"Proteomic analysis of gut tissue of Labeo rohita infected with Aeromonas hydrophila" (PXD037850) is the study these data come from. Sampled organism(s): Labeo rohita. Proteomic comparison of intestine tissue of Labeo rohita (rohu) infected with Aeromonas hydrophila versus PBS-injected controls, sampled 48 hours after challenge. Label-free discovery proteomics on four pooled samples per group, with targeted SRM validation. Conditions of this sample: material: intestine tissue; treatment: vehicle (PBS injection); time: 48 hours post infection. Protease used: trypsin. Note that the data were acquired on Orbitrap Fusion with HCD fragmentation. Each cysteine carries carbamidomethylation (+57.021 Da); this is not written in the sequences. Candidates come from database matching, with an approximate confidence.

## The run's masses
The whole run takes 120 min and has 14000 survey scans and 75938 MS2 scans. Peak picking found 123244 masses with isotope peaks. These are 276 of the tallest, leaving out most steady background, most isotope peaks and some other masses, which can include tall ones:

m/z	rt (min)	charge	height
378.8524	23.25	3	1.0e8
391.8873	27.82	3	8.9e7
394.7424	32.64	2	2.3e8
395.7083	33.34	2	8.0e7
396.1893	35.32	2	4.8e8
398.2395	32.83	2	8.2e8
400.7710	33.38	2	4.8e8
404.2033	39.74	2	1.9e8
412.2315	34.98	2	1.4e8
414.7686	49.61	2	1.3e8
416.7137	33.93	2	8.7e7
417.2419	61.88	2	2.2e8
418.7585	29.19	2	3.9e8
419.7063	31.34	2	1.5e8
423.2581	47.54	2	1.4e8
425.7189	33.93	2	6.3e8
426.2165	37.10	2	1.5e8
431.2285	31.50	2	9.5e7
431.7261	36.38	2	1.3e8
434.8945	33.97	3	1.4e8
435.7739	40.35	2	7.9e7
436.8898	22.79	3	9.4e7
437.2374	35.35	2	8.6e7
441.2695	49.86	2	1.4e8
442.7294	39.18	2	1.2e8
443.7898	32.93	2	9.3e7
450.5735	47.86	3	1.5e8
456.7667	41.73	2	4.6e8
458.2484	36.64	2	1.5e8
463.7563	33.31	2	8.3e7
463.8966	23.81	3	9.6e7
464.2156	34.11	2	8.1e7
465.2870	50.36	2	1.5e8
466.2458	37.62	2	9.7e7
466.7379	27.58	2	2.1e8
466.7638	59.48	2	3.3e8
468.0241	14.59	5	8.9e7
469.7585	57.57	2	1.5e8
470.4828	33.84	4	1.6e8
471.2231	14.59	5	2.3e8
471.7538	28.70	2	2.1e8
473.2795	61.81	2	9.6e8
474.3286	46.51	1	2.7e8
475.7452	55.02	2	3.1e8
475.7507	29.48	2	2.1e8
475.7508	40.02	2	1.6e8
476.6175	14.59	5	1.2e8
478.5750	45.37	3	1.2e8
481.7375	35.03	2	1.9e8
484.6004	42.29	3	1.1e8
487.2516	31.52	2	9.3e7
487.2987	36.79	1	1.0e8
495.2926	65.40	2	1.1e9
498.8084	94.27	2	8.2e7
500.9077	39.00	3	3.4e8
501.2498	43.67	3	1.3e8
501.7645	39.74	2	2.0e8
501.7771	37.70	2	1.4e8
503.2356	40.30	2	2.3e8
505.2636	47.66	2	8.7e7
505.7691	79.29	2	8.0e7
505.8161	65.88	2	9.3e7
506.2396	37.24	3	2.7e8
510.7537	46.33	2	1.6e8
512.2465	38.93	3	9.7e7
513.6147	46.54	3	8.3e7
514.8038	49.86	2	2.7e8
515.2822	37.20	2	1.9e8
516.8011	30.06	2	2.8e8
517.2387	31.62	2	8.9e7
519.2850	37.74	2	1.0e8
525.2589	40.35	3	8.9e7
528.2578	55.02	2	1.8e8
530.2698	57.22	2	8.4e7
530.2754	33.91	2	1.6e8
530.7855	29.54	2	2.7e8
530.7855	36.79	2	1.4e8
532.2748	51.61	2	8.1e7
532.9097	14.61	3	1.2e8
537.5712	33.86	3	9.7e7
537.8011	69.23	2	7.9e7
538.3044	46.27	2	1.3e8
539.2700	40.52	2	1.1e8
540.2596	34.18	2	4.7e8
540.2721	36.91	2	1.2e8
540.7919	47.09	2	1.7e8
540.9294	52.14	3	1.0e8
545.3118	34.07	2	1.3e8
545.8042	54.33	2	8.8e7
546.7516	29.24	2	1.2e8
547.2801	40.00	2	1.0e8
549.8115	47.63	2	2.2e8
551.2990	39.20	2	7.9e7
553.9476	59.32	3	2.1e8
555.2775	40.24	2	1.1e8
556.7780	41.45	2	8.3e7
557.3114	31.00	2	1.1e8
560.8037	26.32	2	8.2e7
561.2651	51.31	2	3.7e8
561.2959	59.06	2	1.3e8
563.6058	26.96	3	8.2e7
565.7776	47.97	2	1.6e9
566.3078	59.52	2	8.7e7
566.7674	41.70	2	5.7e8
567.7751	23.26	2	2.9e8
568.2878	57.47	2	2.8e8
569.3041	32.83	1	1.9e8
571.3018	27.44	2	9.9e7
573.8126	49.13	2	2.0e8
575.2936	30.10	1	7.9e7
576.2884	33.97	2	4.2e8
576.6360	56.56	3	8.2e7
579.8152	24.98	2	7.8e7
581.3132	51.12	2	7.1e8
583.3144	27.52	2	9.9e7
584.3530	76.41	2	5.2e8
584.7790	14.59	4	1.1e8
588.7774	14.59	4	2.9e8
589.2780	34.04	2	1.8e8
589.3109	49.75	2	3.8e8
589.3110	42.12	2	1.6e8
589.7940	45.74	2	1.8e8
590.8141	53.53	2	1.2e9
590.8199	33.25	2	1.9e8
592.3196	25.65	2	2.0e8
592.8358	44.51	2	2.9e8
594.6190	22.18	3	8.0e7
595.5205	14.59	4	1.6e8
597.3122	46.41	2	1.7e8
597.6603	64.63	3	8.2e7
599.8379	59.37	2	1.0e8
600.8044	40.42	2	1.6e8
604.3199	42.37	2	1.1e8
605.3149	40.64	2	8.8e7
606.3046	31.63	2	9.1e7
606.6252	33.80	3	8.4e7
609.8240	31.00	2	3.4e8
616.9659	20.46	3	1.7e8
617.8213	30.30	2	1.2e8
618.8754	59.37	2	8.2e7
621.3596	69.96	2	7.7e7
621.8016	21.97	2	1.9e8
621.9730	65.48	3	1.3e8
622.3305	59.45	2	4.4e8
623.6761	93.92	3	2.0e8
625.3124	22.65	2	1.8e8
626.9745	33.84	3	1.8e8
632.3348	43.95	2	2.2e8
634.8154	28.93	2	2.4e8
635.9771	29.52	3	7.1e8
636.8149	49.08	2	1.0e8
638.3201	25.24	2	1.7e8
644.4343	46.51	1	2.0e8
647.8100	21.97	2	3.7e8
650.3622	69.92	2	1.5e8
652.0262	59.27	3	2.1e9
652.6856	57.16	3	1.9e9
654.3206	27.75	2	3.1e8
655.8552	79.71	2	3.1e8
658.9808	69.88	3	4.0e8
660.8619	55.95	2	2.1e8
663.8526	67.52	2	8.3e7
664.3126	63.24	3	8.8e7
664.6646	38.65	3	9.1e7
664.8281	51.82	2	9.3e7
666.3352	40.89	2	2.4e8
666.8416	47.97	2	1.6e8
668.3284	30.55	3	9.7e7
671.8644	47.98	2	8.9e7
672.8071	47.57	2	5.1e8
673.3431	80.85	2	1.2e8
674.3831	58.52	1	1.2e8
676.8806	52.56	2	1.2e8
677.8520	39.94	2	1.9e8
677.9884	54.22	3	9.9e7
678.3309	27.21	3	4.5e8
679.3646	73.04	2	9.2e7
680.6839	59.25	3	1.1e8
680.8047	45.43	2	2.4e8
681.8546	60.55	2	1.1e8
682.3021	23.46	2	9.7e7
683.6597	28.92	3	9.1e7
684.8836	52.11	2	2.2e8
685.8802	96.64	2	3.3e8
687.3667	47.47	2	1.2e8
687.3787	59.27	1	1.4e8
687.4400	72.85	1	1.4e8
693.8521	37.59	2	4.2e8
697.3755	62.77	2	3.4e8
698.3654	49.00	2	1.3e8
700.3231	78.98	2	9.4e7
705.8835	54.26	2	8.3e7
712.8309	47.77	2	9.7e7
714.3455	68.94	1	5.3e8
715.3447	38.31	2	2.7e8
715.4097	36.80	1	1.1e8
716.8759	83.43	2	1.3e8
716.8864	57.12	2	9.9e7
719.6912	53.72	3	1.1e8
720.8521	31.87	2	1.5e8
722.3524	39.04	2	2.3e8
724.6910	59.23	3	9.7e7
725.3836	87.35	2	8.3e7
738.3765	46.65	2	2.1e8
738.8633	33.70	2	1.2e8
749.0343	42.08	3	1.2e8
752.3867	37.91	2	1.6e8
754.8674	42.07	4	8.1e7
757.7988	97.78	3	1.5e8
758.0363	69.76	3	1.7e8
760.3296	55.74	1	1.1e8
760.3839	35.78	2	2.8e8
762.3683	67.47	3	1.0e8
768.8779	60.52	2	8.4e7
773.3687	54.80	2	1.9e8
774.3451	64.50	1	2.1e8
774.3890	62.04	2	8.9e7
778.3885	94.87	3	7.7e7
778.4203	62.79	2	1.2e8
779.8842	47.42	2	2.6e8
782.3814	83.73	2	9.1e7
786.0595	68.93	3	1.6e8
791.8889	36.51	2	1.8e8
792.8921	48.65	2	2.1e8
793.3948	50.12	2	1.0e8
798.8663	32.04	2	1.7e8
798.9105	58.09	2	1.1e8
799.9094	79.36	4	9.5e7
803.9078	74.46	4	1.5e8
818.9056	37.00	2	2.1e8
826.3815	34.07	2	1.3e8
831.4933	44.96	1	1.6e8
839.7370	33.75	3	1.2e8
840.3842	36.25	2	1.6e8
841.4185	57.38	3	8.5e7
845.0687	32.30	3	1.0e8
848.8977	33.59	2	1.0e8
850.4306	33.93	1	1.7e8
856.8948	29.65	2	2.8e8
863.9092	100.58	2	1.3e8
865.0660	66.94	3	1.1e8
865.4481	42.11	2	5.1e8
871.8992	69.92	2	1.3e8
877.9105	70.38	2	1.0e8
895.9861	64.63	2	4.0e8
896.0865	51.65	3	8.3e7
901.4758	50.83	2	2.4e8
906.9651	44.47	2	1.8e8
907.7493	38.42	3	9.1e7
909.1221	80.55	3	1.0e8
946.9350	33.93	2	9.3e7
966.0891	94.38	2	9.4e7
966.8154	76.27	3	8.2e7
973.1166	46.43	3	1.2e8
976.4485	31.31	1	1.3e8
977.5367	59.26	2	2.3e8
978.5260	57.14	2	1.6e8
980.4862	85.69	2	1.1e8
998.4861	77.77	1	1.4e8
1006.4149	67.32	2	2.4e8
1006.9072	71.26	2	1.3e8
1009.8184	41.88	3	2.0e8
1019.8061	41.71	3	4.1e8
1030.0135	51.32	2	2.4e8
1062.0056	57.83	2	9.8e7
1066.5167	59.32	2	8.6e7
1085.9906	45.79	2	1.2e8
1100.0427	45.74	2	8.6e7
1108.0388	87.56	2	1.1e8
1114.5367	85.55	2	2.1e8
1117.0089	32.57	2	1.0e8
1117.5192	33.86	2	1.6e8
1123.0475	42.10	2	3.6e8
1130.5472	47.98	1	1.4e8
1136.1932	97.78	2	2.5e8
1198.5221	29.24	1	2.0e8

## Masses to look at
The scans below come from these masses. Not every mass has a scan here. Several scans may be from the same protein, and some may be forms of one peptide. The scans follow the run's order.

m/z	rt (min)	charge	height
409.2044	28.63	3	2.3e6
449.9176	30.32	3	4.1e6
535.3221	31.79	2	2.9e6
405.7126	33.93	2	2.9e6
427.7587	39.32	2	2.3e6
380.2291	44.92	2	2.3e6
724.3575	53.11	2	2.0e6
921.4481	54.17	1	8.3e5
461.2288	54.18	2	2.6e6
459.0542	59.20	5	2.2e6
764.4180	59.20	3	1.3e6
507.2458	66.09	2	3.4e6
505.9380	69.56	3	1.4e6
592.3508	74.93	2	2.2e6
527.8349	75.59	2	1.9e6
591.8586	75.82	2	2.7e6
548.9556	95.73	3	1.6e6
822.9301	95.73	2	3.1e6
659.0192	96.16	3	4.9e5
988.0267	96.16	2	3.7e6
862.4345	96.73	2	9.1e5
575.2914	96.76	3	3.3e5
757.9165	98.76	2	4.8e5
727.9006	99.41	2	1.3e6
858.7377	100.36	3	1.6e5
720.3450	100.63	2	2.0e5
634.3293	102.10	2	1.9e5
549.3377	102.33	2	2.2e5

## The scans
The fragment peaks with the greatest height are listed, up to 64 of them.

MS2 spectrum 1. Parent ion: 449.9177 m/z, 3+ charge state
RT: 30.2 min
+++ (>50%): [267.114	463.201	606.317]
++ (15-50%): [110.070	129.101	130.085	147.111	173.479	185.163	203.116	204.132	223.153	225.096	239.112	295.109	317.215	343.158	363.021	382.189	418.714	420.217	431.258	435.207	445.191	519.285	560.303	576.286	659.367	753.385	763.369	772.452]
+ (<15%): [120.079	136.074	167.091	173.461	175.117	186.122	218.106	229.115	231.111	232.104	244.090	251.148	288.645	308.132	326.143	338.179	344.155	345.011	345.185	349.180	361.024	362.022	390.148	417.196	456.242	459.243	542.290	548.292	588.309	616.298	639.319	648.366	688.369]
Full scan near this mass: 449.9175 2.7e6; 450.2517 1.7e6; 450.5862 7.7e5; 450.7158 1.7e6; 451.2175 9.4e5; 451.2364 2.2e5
Labelled peaks: y1 = 147.111, y2 = 204.132, y3 = 317.215, y4 = 431.258, y5 = 560.303, y6 = 659.367, y7 = 772.452, b2 = 239.112, b3 = 326.143, b4 = 463.201, b4^2+ = 232.104, b5 = 576.286, b5^2+ = 288.645, b6^2+ = 345.185, b8^2+ = 459.243, y1-H2O = 129.101, y1-NH3 = 130.085, y2-H2O = 186.122, y5-H2O = 542.290, b3-H2O = 308.132, b4-H2O = 445.191, a4 = 435.207, a5 = 548.292, internal SHI = 338.179, internal VEN = 343.158, internal LVEN = 456.242, immonium H = 110.070
Possible peptides:
  THSHILVENLGK	near certain
From: Cytochrome P450 3A (ROHU_014135, A0A498NVD6)
Probable second peptide in the scan: M[+15.9949]FSVASSR (2+, m/z 450.72): y1 = 175.117, b2 = 295.109, y3 = 349.180, y4 = 420.217, y5 = 519.285, y6 = 606.317, y7 = 753.385

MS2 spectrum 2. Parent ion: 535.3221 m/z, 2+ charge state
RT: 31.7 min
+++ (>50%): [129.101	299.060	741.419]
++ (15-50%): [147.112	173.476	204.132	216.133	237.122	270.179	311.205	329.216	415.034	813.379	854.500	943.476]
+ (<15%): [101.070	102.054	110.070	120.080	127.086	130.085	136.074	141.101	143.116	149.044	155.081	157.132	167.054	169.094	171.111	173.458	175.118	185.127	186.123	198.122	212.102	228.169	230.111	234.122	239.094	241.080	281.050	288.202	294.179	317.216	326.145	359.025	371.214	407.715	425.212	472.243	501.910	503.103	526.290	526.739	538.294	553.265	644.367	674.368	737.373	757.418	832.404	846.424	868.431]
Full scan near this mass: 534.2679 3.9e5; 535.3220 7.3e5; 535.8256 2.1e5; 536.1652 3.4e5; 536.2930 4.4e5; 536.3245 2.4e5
Labelled peaks: y1 = 147.112, y2 = 204.132, y3 = 317.216, y6 = 644.367, y7 = 741.419, y7^2+ = 371.214, y8 = 854.500, b2 = 216.133, b3 = 329.216, y1-H2O = 129.101, y1-NH3 = 130.085, y2-H2O = 186.123, b2-H2O = 198.122, b3-H2O = 311.205, internal VLG = 270.179, internal PNN = 326.145, internal PNNV = 425.212, internal PNNVL = 538.294
Possible peptides:
  SKLPNNVLGK	near certain
From: EH domain-containing protein 1 (ROHU_012167, A0A498LIP3)

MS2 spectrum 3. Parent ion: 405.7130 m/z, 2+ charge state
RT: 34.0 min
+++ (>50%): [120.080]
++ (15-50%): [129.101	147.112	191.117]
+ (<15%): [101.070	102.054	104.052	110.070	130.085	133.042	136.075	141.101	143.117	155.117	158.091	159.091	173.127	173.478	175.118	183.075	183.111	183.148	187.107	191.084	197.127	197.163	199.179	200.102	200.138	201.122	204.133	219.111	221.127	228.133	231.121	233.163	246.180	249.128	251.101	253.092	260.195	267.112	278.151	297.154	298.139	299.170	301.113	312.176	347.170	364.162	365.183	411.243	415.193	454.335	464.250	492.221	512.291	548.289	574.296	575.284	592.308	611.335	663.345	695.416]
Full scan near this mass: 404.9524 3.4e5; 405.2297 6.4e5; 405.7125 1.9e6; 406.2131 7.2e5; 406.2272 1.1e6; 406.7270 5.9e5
Labelled peaks: y1 = 147.112, y2 = 278.151, y3 = 365.183, y4 = 464.250, y5 = 592.308, y6 = 663.345, b2 = 219.111, b3 = 347.170, y1-H2O = 129.101, y1-NH3 = 130.085, y5-H2O = 574.296, y5-NH3 = 575.284, a2 = 191.117, internal VS = 187.107, internal AQ = 200.102, internal QV-CO = 200.138, internal QV = 228.133, internal AQV = 299.170, immonium Q = 101.070, immonium M = 104.052, immonium F = 120.080
Possible peptides:
  FAQVSMK	near certain
From: Cytochrome P450 3A (ROHU_014135, A0A498NVD6)

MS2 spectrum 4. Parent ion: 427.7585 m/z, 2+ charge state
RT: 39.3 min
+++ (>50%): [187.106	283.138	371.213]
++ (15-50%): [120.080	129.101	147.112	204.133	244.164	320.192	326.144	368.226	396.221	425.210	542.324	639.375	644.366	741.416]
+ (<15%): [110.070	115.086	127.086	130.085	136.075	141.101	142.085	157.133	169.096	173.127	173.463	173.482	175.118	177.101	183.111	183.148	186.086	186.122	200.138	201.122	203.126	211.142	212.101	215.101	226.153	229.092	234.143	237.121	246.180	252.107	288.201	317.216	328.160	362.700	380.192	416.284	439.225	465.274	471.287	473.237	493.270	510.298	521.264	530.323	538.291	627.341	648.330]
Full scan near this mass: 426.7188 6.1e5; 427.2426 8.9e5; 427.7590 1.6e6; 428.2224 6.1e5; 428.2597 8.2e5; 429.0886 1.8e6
Relative to scan 2, this peptide measures about 215.13 Da lighter. Shared peaks include that scan's y1, y2, y3, y6, y7 and y7^2+.
Labelled peaks: y1 = 147.112, y2 = 204.133, y3 = 317.216, y4 = 416.284, y5 = 530.323, y6 = 644.366, y7 = 741.416, y7^2+ = 371.213, b2 = 211.142, b4 = 439.225, b5 = 538.291, y1-H2O = 129.101, y1-NH3 = 130.085, y2-H2O = 186.122, y2-NH3 = 187.106, y6-NH3 = 627.341, y7-NH3^2+ = 362.700, b5-NH3 = 521.264, a2 = 183.148, a5 = 510.298, internal PNN = 326.144, internal NNV = 328.160, internal PNNV = 425.210
Possible peptides:
  LPNNVLGK	near certain
From: EH domain-containing protein 1 (ROHU_012167, A0A498LIP3)

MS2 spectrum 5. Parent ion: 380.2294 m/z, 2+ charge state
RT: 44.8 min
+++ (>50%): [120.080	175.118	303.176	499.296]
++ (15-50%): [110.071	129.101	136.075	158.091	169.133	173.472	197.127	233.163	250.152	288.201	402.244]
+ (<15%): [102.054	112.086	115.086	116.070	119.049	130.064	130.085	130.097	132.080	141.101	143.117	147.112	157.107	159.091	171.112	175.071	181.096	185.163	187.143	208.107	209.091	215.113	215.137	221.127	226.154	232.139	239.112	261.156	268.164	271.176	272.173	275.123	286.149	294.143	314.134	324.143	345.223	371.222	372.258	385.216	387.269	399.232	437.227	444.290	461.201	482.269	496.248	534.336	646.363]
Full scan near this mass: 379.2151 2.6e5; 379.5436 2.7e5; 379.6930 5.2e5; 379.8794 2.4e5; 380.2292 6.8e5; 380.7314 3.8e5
Labelled peaks: y1 = 175.118, y2 = 232.139, y3 = 303.176, y4 = 402.244, y5 = 499.296, y5^2+ = 250.152, y6 = 646.363, b2 = 261.156, y1-H2O = 157.107, y1-NH3 = 158.091, y2-NH3 = 215.113, y3-NH3 = 286.149, y4-NH3 = 385.216, y5-NH3 = 482.269, a2 = 233.163, p-H2O^2+ = 371.222, internal VA-CO = 143.117, internal PV-CO = 169.133, internal VA = 171.112, internal PV = 197.127, internal PVA = 268.164, immonium R-NH3 = 112.086, immonium F = 120.080
Possible peptides:
  LFPVAGR	near certain
From: Cytochrome P450 3A (ROHU_014135, A0A498NVD6)

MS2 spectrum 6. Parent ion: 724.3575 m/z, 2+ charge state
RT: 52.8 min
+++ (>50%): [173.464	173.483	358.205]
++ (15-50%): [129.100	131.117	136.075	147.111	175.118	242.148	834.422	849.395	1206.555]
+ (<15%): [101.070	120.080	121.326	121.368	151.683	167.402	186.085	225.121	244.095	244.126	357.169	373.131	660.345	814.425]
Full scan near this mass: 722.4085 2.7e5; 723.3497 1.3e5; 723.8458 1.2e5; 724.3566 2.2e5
Labelled peaks: y1 = 147.111, y3 = 358.205, y7 = 849.395, y10 = 1206.555, b2 = 242.148, y1-H2O = 129.100, y2-NH3 = 244.126, b2-NH3 = 225.121, internal QDE = 373.131, immonium Q = 101.070, immonium F = 120.080
Possible peptides:
  LQDEIDQTFPNK	very likely
From: Cytochrome P450 3A (ROHU_014135, A0A498NVD6)

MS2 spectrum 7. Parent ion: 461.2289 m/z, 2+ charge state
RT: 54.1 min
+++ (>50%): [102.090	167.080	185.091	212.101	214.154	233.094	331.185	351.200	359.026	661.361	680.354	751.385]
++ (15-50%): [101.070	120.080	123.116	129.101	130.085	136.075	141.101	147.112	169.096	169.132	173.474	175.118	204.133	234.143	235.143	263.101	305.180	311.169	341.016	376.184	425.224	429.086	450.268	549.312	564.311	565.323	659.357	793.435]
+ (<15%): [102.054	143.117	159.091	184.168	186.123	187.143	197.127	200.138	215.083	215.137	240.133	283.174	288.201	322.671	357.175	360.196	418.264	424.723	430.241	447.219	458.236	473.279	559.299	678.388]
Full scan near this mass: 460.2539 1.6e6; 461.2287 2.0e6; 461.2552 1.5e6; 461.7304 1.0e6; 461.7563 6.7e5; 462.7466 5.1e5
Labelled peaks: y1 = 147.112, y2 = 204.133, y3 = 351.200, y4 = 450.268, y5 = 564.311, y6 = 661.361, y6^2+ = 331.185, y1-H2O = 129.101, y1-NH3 = 130.085, y2-H2O = 186.123, y6-NH3^2+ = 322.671, a1 = 102.054, a2 = 233.094, internal PNV = 311.169, internal PNVF = 458.236, immonium F = 120.080
Possible peptides:
  EMPNVFGK	near certain
From: EH domain-containing protein 1 (ROHU_012167, A0A498LIP3)
Probable second peptide in the scan: APAMFNIR (2+, m/z 460.25): b2 = 169.096, y1 = 175.118, b3 = 240.133, y2 = 288.201, y4 = 549.312, y5 = 680.354, y6 = 751.385

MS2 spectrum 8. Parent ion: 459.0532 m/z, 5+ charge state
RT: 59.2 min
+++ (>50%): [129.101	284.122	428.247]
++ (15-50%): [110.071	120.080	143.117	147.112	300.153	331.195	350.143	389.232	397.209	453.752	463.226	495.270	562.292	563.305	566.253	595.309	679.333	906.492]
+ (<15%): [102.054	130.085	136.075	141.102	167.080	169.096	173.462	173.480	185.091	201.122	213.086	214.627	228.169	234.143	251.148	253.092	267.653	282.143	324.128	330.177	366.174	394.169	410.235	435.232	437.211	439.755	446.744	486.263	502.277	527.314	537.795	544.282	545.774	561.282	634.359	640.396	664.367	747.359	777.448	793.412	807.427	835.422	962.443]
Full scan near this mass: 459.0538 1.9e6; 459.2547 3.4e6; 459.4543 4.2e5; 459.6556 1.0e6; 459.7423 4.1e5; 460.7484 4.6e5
Labelled peaks: y1 = 147.112, y2 = 234.143, y3 = 331.195, y4 = 428.247, y4^2+ = 214.627, y6 = 640.396, y7 = 777.448, y7^2+ = 389.232, y8^2+ = 446.744, y9^2+ = 495.270, b2 = 228.169, b5 = 527.314, b6 = 664.367, b7 = 793.412, b7^2+ = 397.209, b8 = 906.492, b8^2+ = 453.752, b9^2+ = 502.277, b10^2+ = 537.795, b11^2+ = 595.309, y1-H2O = 129.101, y1-NH3 = 130.085, y4-H2O = 410.235, y9-H2O^2+ = 486.263, internal PA-CO = 141.102, internal PS-H2O = 167.080, internal PA = 169.096, internal PS = 185.091, internal PD = 213.086, internal HL = 251.148, internal DH = 253.092, internal PPS = 282.143, internal PAD = 284.122, internal LEG = 300.153, internal EGH = 324.128, internal PDH = 350.143, internal DHL = 366.174, internal LEGH = 437.211, internal LPDH = 463.226, internal PDHLV = 562.292, immonium E = 102.054, immonium H = 110.071
Possible peptides:
  VKLEGHELPADLPDHLVPPSK	near certain
From: EH domain-containing protein 1 (ROHU_012167, A0A498LIP3)

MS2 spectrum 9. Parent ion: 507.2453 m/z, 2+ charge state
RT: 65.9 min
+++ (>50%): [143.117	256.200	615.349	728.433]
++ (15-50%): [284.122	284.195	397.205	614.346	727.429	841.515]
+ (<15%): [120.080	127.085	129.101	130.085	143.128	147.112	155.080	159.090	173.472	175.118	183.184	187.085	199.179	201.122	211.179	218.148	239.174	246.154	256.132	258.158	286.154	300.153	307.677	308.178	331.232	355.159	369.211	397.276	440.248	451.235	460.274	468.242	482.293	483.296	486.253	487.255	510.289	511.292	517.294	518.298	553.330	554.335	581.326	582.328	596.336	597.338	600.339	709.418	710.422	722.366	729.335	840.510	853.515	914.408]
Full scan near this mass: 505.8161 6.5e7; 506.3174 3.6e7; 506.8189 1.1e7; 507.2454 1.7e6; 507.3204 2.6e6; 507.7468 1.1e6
Labelled peaks: y1 = 175.118, y2 = 246.154, y7 = 914.408, b2 = 286.154, a2 = 258.158, immonium F = 120.080, immonium W = 159.090
Possible peptides:
  VWGFYDAR	very likely
From: Cytochrome P450 3A (ROHU_014135, A0A498NVD6)

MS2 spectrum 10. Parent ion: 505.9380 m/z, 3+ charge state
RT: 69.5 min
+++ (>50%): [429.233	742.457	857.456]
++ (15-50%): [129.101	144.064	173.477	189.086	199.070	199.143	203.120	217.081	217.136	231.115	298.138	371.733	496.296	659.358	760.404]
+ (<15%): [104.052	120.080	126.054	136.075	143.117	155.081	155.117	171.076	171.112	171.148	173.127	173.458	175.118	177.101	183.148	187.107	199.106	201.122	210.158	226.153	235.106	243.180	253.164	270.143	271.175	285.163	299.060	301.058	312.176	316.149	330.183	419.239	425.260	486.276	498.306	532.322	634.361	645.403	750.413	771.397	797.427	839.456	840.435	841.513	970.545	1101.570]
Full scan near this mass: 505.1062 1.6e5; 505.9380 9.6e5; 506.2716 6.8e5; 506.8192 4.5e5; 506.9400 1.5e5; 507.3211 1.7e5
Labelled peaks: y1 = 175.118, y2 = 312.176, y3 = 425.260, y4 = 496.296, y5 = 659.358, y5^2+ = 330.183, y6 = 760.404, y7 = 857.456, y7^2+ = 429.233, y8 = 970.545, b2 = 217.081, b3 = 316.149, y7-NH3 = 840.435, b2-H2O = 199.070, b3-H2O = 298.138, a2 = 189.086, internal PT-CO = 171.112, internal VV-CO = 171.148, internal TV-CO = 173.127, internal PT = 199.106, internal VV = 199.143, internal TV = 201.122, internal VM-CO = 203.120, internal VM = 231.115, internal YA = 235.106, immonium M = 104.052, immonium Y = 136.075
Possible peptides:
  DTVVMIPTYALHR	near certain
From: Cytochrome P450 3A (ROHU_014135, A0A498NVD6)

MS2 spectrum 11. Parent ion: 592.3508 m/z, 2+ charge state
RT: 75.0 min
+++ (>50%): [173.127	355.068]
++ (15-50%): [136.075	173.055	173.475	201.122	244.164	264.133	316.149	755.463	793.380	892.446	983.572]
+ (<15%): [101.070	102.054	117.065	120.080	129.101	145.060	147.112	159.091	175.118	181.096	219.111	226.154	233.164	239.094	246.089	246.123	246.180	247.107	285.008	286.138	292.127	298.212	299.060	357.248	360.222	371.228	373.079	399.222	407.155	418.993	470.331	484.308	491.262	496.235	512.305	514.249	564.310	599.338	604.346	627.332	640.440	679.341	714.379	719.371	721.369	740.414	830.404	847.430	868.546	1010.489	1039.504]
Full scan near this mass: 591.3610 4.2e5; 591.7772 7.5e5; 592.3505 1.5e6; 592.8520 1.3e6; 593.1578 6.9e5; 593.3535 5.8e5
Labelled peaks: y1 = 147.112, y2 = 244.164, y3 = 357.248, y4 = 470.331, y6 = 640.440, y7 = 755.463, y8 = 868.546, y9 = 983.572, b2 = 201.122, b3 = 316.149, y1-H2O = 129.101, y2-H2O = 226.154, a2 = 173.127, internal IN[+0.9840]G = 286.138, internal IN[+0.9840]GL = 399.222
Possible peptides:
  TVDIN[+0.9840]GLLIPK	near certain
From: Cytochrome P450 3A (ROHU_014135, A0A498NVD6)

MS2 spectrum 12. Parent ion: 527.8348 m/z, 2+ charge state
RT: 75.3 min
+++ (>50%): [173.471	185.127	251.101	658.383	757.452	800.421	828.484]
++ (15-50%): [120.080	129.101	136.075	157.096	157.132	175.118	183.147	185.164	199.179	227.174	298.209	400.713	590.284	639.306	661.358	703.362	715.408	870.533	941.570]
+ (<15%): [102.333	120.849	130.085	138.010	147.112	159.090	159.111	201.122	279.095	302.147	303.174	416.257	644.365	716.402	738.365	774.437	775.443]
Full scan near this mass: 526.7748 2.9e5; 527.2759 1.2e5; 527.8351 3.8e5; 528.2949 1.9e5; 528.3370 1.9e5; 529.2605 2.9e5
Labelled peaks: y1 = 175.118, y2 = 303.174, y3 = 416.257, y5 = 658.383, y6 = 757.452, y7 = 870.533, y8 = 941.570, b2 = 185.127, b3 = 298.209, a2 = 157.132
Possible peptides:
  LAIVEILQR	near certain
From: Cytochrome P450 3A (ROHU_014135, A0A498NVD6)

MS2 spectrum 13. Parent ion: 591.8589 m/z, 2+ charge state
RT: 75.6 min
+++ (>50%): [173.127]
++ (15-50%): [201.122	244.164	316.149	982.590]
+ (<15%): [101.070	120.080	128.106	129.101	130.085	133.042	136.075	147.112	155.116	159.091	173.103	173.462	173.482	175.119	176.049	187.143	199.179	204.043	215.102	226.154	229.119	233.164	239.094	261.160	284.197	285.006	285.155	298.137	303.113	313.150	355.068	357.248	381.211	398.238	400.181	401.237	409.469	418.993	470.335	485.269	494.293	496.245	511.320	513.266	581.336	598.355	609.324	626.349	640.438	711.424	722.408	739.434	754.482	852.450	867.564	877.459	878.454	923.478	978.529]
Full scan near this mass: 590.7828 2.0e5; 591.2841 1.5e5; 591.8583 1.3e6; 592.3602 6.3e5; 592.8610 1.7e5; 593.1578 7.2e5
Compared with scan 11, this peptide measures about 0.98 Da lighter. Shared peaks include scan 11's b2, b3, y1, y2, y3, y4 and y6. Moved by the same mass: that scan's y7 to 754.482, y8 to 867.564, y9 to 982.590.
Labelled peaks: y1 = 147.112, y2 = 244.164, y3 = 357.248, y4 = 470.335, y6 = 640.438, y7 = 754.482, y8 = 867.564, y9 = 982.590, b2 = 201.122, b3 = 316.149, y1-H2O = 129.101, y1-NH3 = 130.085, y2-H2O = 226.154, b3-H2O = 298.137, a2 = 173.127, internal VD = 215.102, internal DI = 229.119, internal GLL = 284.197, internal ING = 285.155, internal INGL = 398.238, internal DING = 400.181
Possible peptides:
  TVDINGLLIPK	near certain
From: Cytochrome P450 3A (ROHU_014135, A0A498NVD6)

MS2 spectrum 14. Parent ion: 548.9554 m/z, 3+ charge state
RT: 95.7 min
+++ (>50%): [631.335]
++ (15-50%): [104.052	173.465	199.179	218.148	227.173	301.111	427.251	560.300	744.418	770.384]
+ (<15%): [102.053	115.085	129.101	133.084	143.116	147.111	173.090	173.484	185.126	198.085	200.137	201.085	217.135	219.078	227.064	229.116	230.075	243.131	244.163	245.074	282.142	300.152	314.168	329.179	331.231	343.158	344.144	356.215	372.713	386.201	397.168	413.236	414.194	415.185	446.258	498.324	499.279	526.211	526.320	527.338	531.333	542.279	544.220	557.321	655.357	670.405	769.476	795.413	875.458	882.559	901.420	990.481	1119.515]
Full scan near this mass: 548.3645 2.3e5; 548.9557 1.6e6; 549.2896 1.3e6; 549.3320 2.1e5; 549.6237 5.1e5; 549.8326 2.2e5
Labelled peaks: y1 = 147.111, y2 = 218.148, y3 = 331.231, y4 = 446.258, y5 = 560.300, y6 = 631.335, y7 = 744.418, y7^2+ = 372.713, y8 = 875.458, y9 = 990.481, y10 = 1119.515, b2 = 227.173, b3 = 356.215, b4 = 427.251, b5 = 526.320, b6 = 655.357, b7 = 770.384, b8 = 901.420, y1-H2O = 129.101, y2-H2O = 200.137, a2 = 199.179, a5 = 498.324, internal EA-CO = 173.090, internal LA = 185.126, internal EA = 201.085, internal ED-H2O = 227.064, internal VE = 229.116, internal ND = 230.075, internal LE = 243.131, internal ED = 245.074, internal EAV-H2O = 282.142, internal EAV = 300.152, internal AND = 301.111, internal LEA = 314.168, internal NDI = 343.158, internal VED = 344.144, internal LEAV = 413.236, internal LAND = 414.194, immonium E = 102.053, immonium M = 104.052
Possible peptides:
  LLEAVEDMLANDIAK	near certain
From: EH domain-containing protein 1 (ROHU_012167, A0A498LIP3)

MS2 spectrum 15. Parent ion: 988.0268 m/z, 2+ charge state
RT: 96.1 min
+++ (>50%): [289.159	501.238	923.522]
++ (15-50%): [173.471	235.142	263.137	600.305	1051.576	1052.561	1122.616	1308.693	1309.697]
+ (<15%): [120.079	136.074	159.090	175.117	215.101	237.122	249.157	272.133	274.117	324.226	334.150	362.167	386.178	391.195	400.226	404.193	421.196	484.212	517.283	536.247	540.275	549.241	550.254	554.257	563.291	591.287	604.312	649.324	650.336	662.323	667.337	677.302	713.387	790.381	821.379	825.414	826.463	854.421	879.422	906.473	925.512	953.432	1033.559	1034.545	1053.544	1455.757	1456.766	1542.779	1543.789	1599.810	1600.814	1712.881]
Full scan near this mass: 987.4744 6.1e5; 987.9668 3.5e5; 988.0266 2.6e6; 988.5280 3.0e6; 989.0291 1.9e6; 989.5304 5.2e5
Labelled peaks: y1 = 175.117, y2 = 289.159, y4 = 501.238, y5 = 600.305, y6 = 713.387, y7 = 826.463, y8 = 923.522, y9 = 1051.576, y10 = 1122.616, y11 = 1308.693, y12 = 1455.757, y13 = 1542.779, y14 = 1599.810, y15 = 1712.881, b2 = 263.137, b6 = 667.337, y2-NH3 = 272.133, y3-H2O = 386.178, y4-NH3 = 484.212, y9-H2O = 1033.559, y9-NH3 = 1034.545, y9-H2O^2+ = 517.283, b6-H2O = 649.324, a2 = 235.142, internal PLL = 324.226, internal FW = 334.150, immonium F = 120.079, immonium Y = 136.074, immonium W = 159.090, y11 M+1 = 1309.697, y12 M+1 = 1456.766, y13 M+1 = 1543.789, y14 M+1 = 1600.814
Possible peptides:
  VYIGSFWAQPLLVPDNR	near certain
From: EH domain-containing protein 1 (ROHU_012167, A0A498LIP3)

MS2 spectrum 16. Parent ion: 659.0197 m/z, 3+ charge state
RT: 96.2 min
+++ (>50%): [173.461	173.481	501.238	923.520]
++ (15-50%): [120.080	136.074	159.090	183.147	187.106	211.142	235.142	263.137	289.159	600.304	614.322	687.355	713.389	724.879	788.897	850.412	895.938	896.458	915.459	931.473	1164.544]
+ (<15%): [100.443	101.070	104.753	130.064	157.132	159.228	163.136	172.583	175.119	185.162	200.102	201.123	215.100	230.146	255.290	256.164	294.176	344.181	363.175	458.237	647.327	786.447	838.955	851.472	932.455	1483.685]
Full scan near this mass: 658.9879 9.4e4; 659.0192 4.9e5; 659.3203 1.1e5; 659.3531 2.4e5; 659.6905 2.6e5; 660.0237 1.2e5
Same neutral mass as scan 15, at another charge and at about the same time. Shared peaks include scan 15's b2, y1, y2, y4, y5, y6 and y8.
Labelled peaks: y1 = 175.119, y2 = 289.159, y4 = 501.238, y5 = 600.304, y6 = 713.389, y8 = 923.520, b2 = 263.137, a2 = 235.142, internal PL-CO = 183.147, internal AQ = 200.102, internal PL = 211.142, immonium Q = 101.070, immonium F = 120.080, immonium Y = 136.074, immonium W = 159.090
Possible peptides:
  VYIGSFWAQPLLVPDNR	very likely
From: EH domain-containing protein 1 (ROHU_012167, A0A498LIP3)

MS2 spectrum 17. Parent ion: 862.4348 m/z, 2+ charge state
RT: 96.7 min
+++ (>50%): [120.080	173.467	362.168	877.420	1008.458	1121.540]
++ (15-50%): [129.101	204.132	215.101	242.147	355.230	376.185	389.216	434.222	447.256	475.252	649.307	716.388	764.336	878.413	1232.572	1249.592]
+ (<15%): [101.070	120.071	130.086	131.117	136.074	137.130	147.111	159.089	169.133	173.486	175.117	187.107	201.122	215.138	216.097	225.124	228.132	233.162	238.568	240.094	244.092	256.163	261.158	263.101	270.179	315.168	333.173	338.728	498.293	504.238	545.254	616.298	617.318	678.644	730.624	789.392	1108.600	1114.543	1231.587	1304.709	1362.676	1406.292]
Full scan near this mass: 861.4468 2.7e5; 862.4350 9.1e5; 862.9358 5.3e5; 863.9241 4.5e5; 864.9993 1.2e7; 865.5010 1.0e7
Labelled peaks: y1 = 147.111, y2 = 204.132, y3 = 333.173, y4 = 434.222, y6 = 649.307, y7 = 764.336, y8 = 877.420, y9 = 1008.458, y10 = 1121.540, y11 = 1249.592, y12 = 1362.676, b2 = 215.101, b3 = 362.168, b4 = 475.252, b6 = 716.388, y1-H2O = 129.101, y1-NH3 = 130.086, y3-H2O = 315.168, y5-NH3 = 545.254, y11-H2O = 1231.587, y11-NH3 = 1232.572, y11-H2O^2+ = 616.298, a2 = 187.107, a4 = 447.256, internal SQ = 216.097, internal FL-CO = 233.162, internal LQ = 242.147, internal FL = 261.158, internal DF = 263.101, internal LQL = 355.230, internal DFL = 376.185, internal FLQ = 389.216, internal DFLQ = 504.238, immonium Q = 101.070, immonium F = 120.080
Possible peptides:
  VDFLQLMIDSQTEGK	near certain
From: Cytochrome P450 3A (ROHU_014135, A0A498NVD6)

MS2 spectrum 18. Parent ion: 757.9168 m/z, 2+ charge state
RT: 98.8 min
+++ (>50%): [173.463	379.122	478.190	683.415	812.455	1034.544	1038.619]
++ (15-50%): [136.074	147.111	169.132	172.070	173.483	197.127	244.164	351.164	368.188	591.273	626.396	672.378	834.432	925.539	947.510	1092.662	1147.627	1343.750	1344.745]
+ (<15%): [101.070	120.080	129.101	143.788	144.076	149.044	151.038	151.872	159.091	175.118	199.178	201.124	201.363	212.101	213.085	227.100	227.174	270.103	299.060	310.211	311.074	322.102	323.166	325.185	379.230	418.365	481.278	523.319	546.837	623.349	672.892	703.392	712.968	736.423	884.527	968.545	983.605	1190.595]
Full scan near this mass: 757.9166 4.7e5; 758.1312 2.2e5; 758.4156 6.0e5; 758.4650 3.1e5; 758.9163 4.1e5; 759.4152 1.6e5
Labelled peaks: y1 = 147.111, y6 = 703.392, y7 = 834.432, y8 = 947.510, y9 = 1034.544, y10 = 1147.627, y12 = 1343.750, y12^2+ = 672.378, b1 = 172.070, b3 = 368.188, y1-H2O = 129.101, b3-NH3 = 351.164, a1 = 144.076, internal PVL = 310.211, immonium Q = 101.070, y12 M+1 = 1344.745
Possible peptides:
  [+43.0058]-QPVLSIMDQSIIK	very likely
From: Cytochrome P450 3A (ROHU_014135, A0A498NVD6)

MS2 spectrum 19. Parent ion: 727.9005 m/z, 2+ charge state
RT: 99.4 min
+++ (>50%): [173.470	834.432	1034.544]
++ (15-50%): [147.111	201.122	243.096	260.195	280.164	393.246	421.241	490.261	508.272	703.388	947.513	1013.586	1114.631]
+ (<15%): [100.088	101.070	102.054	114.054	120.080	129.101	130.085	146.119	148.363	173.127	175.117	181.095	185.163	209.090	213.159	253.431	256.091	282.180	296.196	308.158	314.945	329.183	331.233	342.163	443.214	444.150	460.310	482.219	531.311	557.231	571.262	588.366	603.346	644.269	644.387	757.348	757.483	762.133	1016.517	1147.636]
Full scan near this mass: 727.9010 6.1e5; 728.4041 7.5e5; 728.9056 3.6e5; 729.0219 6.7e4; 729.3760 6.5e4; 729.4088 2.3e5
Relative to scan 18, the neutral mass is about 60.03 Da lighter. Recurring here: scan 18's y1, y6, y7, y8, y9 and y10. Shifted by that mass: that scan's b3 to 308.158.
Labelled peaks: y1 = 147.111, y2 = 260.195, y4 = 460.310, y5 = 588.366, y6 = 703.388, y7 = 834.432, y8 = 947.513, y9 = 1034.544, y10 = 1147.636, b2 = 209.090, b3 = 308.158, b4 = 421.241, b5 = 508.272, y1-H2O = 129.101, y1-NH3 = 130.085, b5-H2O = 490.261, b6-H2O = 603.346, a2 = 181.095, a3 = 280.164, a4 = 393.246, internal LS-CO = 173.127, internal VL-CO = 185.163, internal LS = 201.122, internal VL = 213.159, immonium Q = 101.070
Possible peptides:
  [-17.0265]-QPVLSIMDQSIIK	near certain
From: Cytochrome P450 3A (ROHU_014135, A0A498NVD6)

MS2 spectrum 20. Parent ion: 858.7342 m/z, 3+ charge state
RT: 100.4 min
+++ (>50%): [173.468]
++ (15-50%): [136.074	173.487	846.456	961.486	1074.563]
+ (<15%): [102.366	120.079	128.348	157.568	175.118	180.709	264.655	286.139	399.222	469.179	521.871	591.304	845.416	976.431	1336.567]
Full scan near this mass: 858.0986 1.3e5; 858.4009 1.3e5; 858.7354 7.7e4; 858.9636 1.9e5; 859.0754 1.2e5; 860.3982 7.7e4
Labelled peaks: y1 = 175.118, y5 = 591.304, y8 = 846.456, y9 = 961.486, y10 = 1074.563, b8 = 845.416, b9 = 976.431, b12 = 1336.567, immonium Y = 136.074
Possible peptides:
  APVDYEGIMNMDYLDAALSESLR with an M+1 precursor	very likely
  APVDYEGIMN[+0.9840]MDYLDAALSESLR	long shot
From: Cytochrome P450 3A (ROHU_014135, A0A498NVD6)

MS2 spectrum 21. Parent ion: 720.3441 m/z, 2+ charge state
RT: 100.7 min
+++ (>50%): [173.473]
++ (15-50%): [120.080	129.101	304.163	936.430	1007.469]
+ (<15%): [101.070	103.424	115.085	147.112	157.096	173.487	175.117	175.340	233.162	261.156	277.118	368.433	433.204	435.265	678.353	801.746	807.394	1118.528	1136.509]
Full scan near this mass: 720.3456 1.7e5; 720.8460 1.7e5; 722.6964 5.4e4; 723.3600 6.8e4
Labelled peaks: y1 = 175.117, y3 = 435.265, y5 = 678.353, y6 = 807.394, y7 = 936.430, y8 = 1007.469, y9 = 1136.509, b1 = 157.096, b2 = 304.163, b3 = 433.204, a1 = 129.101, internal LF-CO = 233.162, internal LF = 261.156, internal FE = 277.118, immonium Q = 101.070, immonium F = 120.080
Possible peptides:
  [+43.0058]-LFEAEEQDLFR	very likely
From: EH domain-containing protein 1 (ROHU_012167, A0A498LIP3)

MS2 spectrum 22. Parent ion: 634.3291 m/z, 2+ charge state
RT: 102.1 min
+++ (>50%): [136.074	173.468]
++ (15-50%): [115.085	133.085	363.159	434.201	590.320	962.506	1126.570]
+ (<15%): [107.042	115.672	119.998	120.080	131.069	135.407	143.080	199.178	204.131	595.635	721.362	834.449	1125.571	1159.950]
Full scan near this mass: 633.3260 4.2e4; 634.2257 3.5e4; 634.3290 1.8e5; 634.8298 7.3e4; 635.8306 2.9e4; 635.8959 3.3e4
Labelled peaks: y2 = 204.131, y5 = 590.320, y6 = 721.362, y7 = 834.449, y9 = 962.506, y10 = 1125.571, b1 = 143.080, b3 = 363.159, b4 = 434.201, a1 = 115.085, immonium Y = 136.074, y10 M+1 = 1126.570
Possible peptides:
  [+43.0058]-VYGALMWSLGK	very likely
From: EH domain-containing protein 1 (ROHU_012167, A0A498LIP3)

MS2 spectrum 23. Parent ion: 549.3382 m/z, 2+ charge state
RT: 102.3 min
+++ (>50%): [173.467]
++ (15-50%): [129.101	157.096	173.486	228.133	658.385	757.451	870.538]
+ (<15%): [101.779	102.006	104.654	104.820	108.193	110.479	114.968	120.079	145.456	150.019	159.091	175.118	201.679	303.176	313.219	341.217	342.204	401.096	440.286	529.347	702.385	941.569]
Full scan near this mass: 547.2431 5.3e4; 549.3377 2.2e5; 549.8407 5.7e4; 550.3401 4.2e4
Against scan 12, this peptide measures about 43.01 Da heavier. Shared peaks include that scan's y1, y2, y5, y6, y7 and y8. Shifted by that mass: that scan's b2 to 228.133, b3 to 341.217.
Labelled peaks: y1 = 175.118, y2 = 303.176, y4 = 529.347, y5 = 658.385, y6 = 757.451, y7 = 870.538, y8 = 941.569, b1 = 157.096, b2 = 228.133, b3 = 341.217, b4 = 440.286, a1 = 129.101, a3 = 313.219
Possible peptides:
  [+43.0058]-LAIVEILQR	very likely
From: Cytochrome P450 3A (ROHU_014135, A0A498NVD6)

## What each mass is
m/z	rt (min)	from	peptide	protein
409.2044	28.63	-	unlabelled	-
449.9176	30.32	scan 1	THSHILVENLGK	Cytochrome P450 3A (A0A498NVD6)
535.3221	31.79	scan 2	SKLPNNVLGK	EH domain-containing protein 1 (A0A498LIP3)
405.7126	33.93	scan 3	FAQVSMK	Cytochrome P450 3A (A0A498NVD6)
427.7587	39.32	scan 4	LPNNVLGK	EH domain-containing protein 1 (A0A498LIP3)
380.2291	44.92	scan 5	LFPVAGR	Cytochrome P450 3A (A0A498NVD6)
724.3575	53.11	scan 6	LQDEIDQTFPNK	Cytochrome P450 3A (A0A498NVD6)
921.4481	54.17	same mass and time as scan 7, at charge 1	EMPNVFGK	EH domain-containing protein 1 (A0A498LIP3)
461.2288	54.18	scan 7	EMPNVFGK	EH domain-containing protein 1 (A0A498LIP3)
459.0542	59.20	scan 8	VKLEGHELPADLPDHLVPPSK	EH domain-containing protein 1 (A0A498LIP3)
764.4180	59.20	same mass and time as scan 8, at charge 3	VKLEGHELPADLPDHLVPPSK	EH domain-containing protein 1 (A0A498LIP3)
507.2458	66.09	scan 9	VWGFYDAR	Cytochrome P450 3A (A0A498NVD6)
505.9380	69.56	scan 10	DTVVMIPTYALHR	Cytochrome P450 3A (A0A498NVD6)
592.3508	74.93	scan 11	TVDIN[+0.9840]GLLIPK	Cytochrome P450 3A (A0A498NVD6)
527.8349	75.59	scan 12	LAIVEILQR	Cytochrome P450 3A (A0A498NVD6)
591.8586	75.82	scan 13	TVDINGLLIPK	Cytochrome P450 3A (A0A498NVD6)
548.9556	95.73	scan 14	LLEAVEDMLANDIAK	EH domain-containing protein 1 (A0A498LIP3)
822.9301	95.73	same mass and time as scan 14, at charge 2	LLEAVEDMLANDIAK	EH domain-containing protein 1 (A0A498LIP3)
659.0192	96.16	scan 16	VYIGSFWAQPLLVPDNR	EH domain-containing protein 1 (A0A498LIP3)
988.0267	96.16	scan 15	VYIGSFWAQPLLVPDNR	EH domain-containing protein 1 (A0A498LIP3)
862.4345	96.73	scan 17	VDFLQLMIDSQTEGK	Cytochrome P450 3A (A0A498NVD6)
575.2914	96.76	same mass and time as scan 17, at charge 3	VDFLQLMIDSQTEGK	Cytochrome P450 3A (A0A498NVD6)
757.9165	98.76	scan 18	[+43.0058]-QPVLSIMDQSIIK	Cytochrome P450 3A (A0A498NVD6)
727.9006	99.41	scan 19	[-17.0265]-QPVLSIMDQSIIK	Cytochrome P450 3A (A0A498NVD6)
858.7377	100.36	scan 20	APVDYEGIMNMDYLDAALSESLR with an M+1 precursor	Cytochrome P450 3A (A0A498NVD6)
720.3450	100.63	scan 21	[+43.0058]-LFEAEEQDLFR	EH domain-containing protein 1 (A0A498LIP3)
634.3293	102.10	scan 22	[+43.0058]-VYGALMWSLGK	EH domain-containing protein 1 (A0A498LIP3)
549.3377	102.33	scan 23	[+43.0058]-LAIVEILQR	Cytochrome P450 3A (A0A498NVD6)

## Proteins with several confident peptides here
- Scans 1, 3, 5, 6, 9, 10, 11, 12, 13, 17, 18, 19, 20 and 23: 11 peptides of Cytochrome P450 3A (ROHU_014135, A0A498NVD6). These scans cover residues 71-91, 151-162, 270-284, 339-380, 388-411 and 455-470 of its 610 residues.
- Scans 2, 4, 7, 8, 14, 15, 16, 21 and 22: 8 peptides of EH domain-containing protein 1 (ROHU_012167, A0A498LIP3). These scans cover residues 231-241, 251-267, 269-279, 316-323, 377-391, 473-482 and 509-529 of its 532 residues.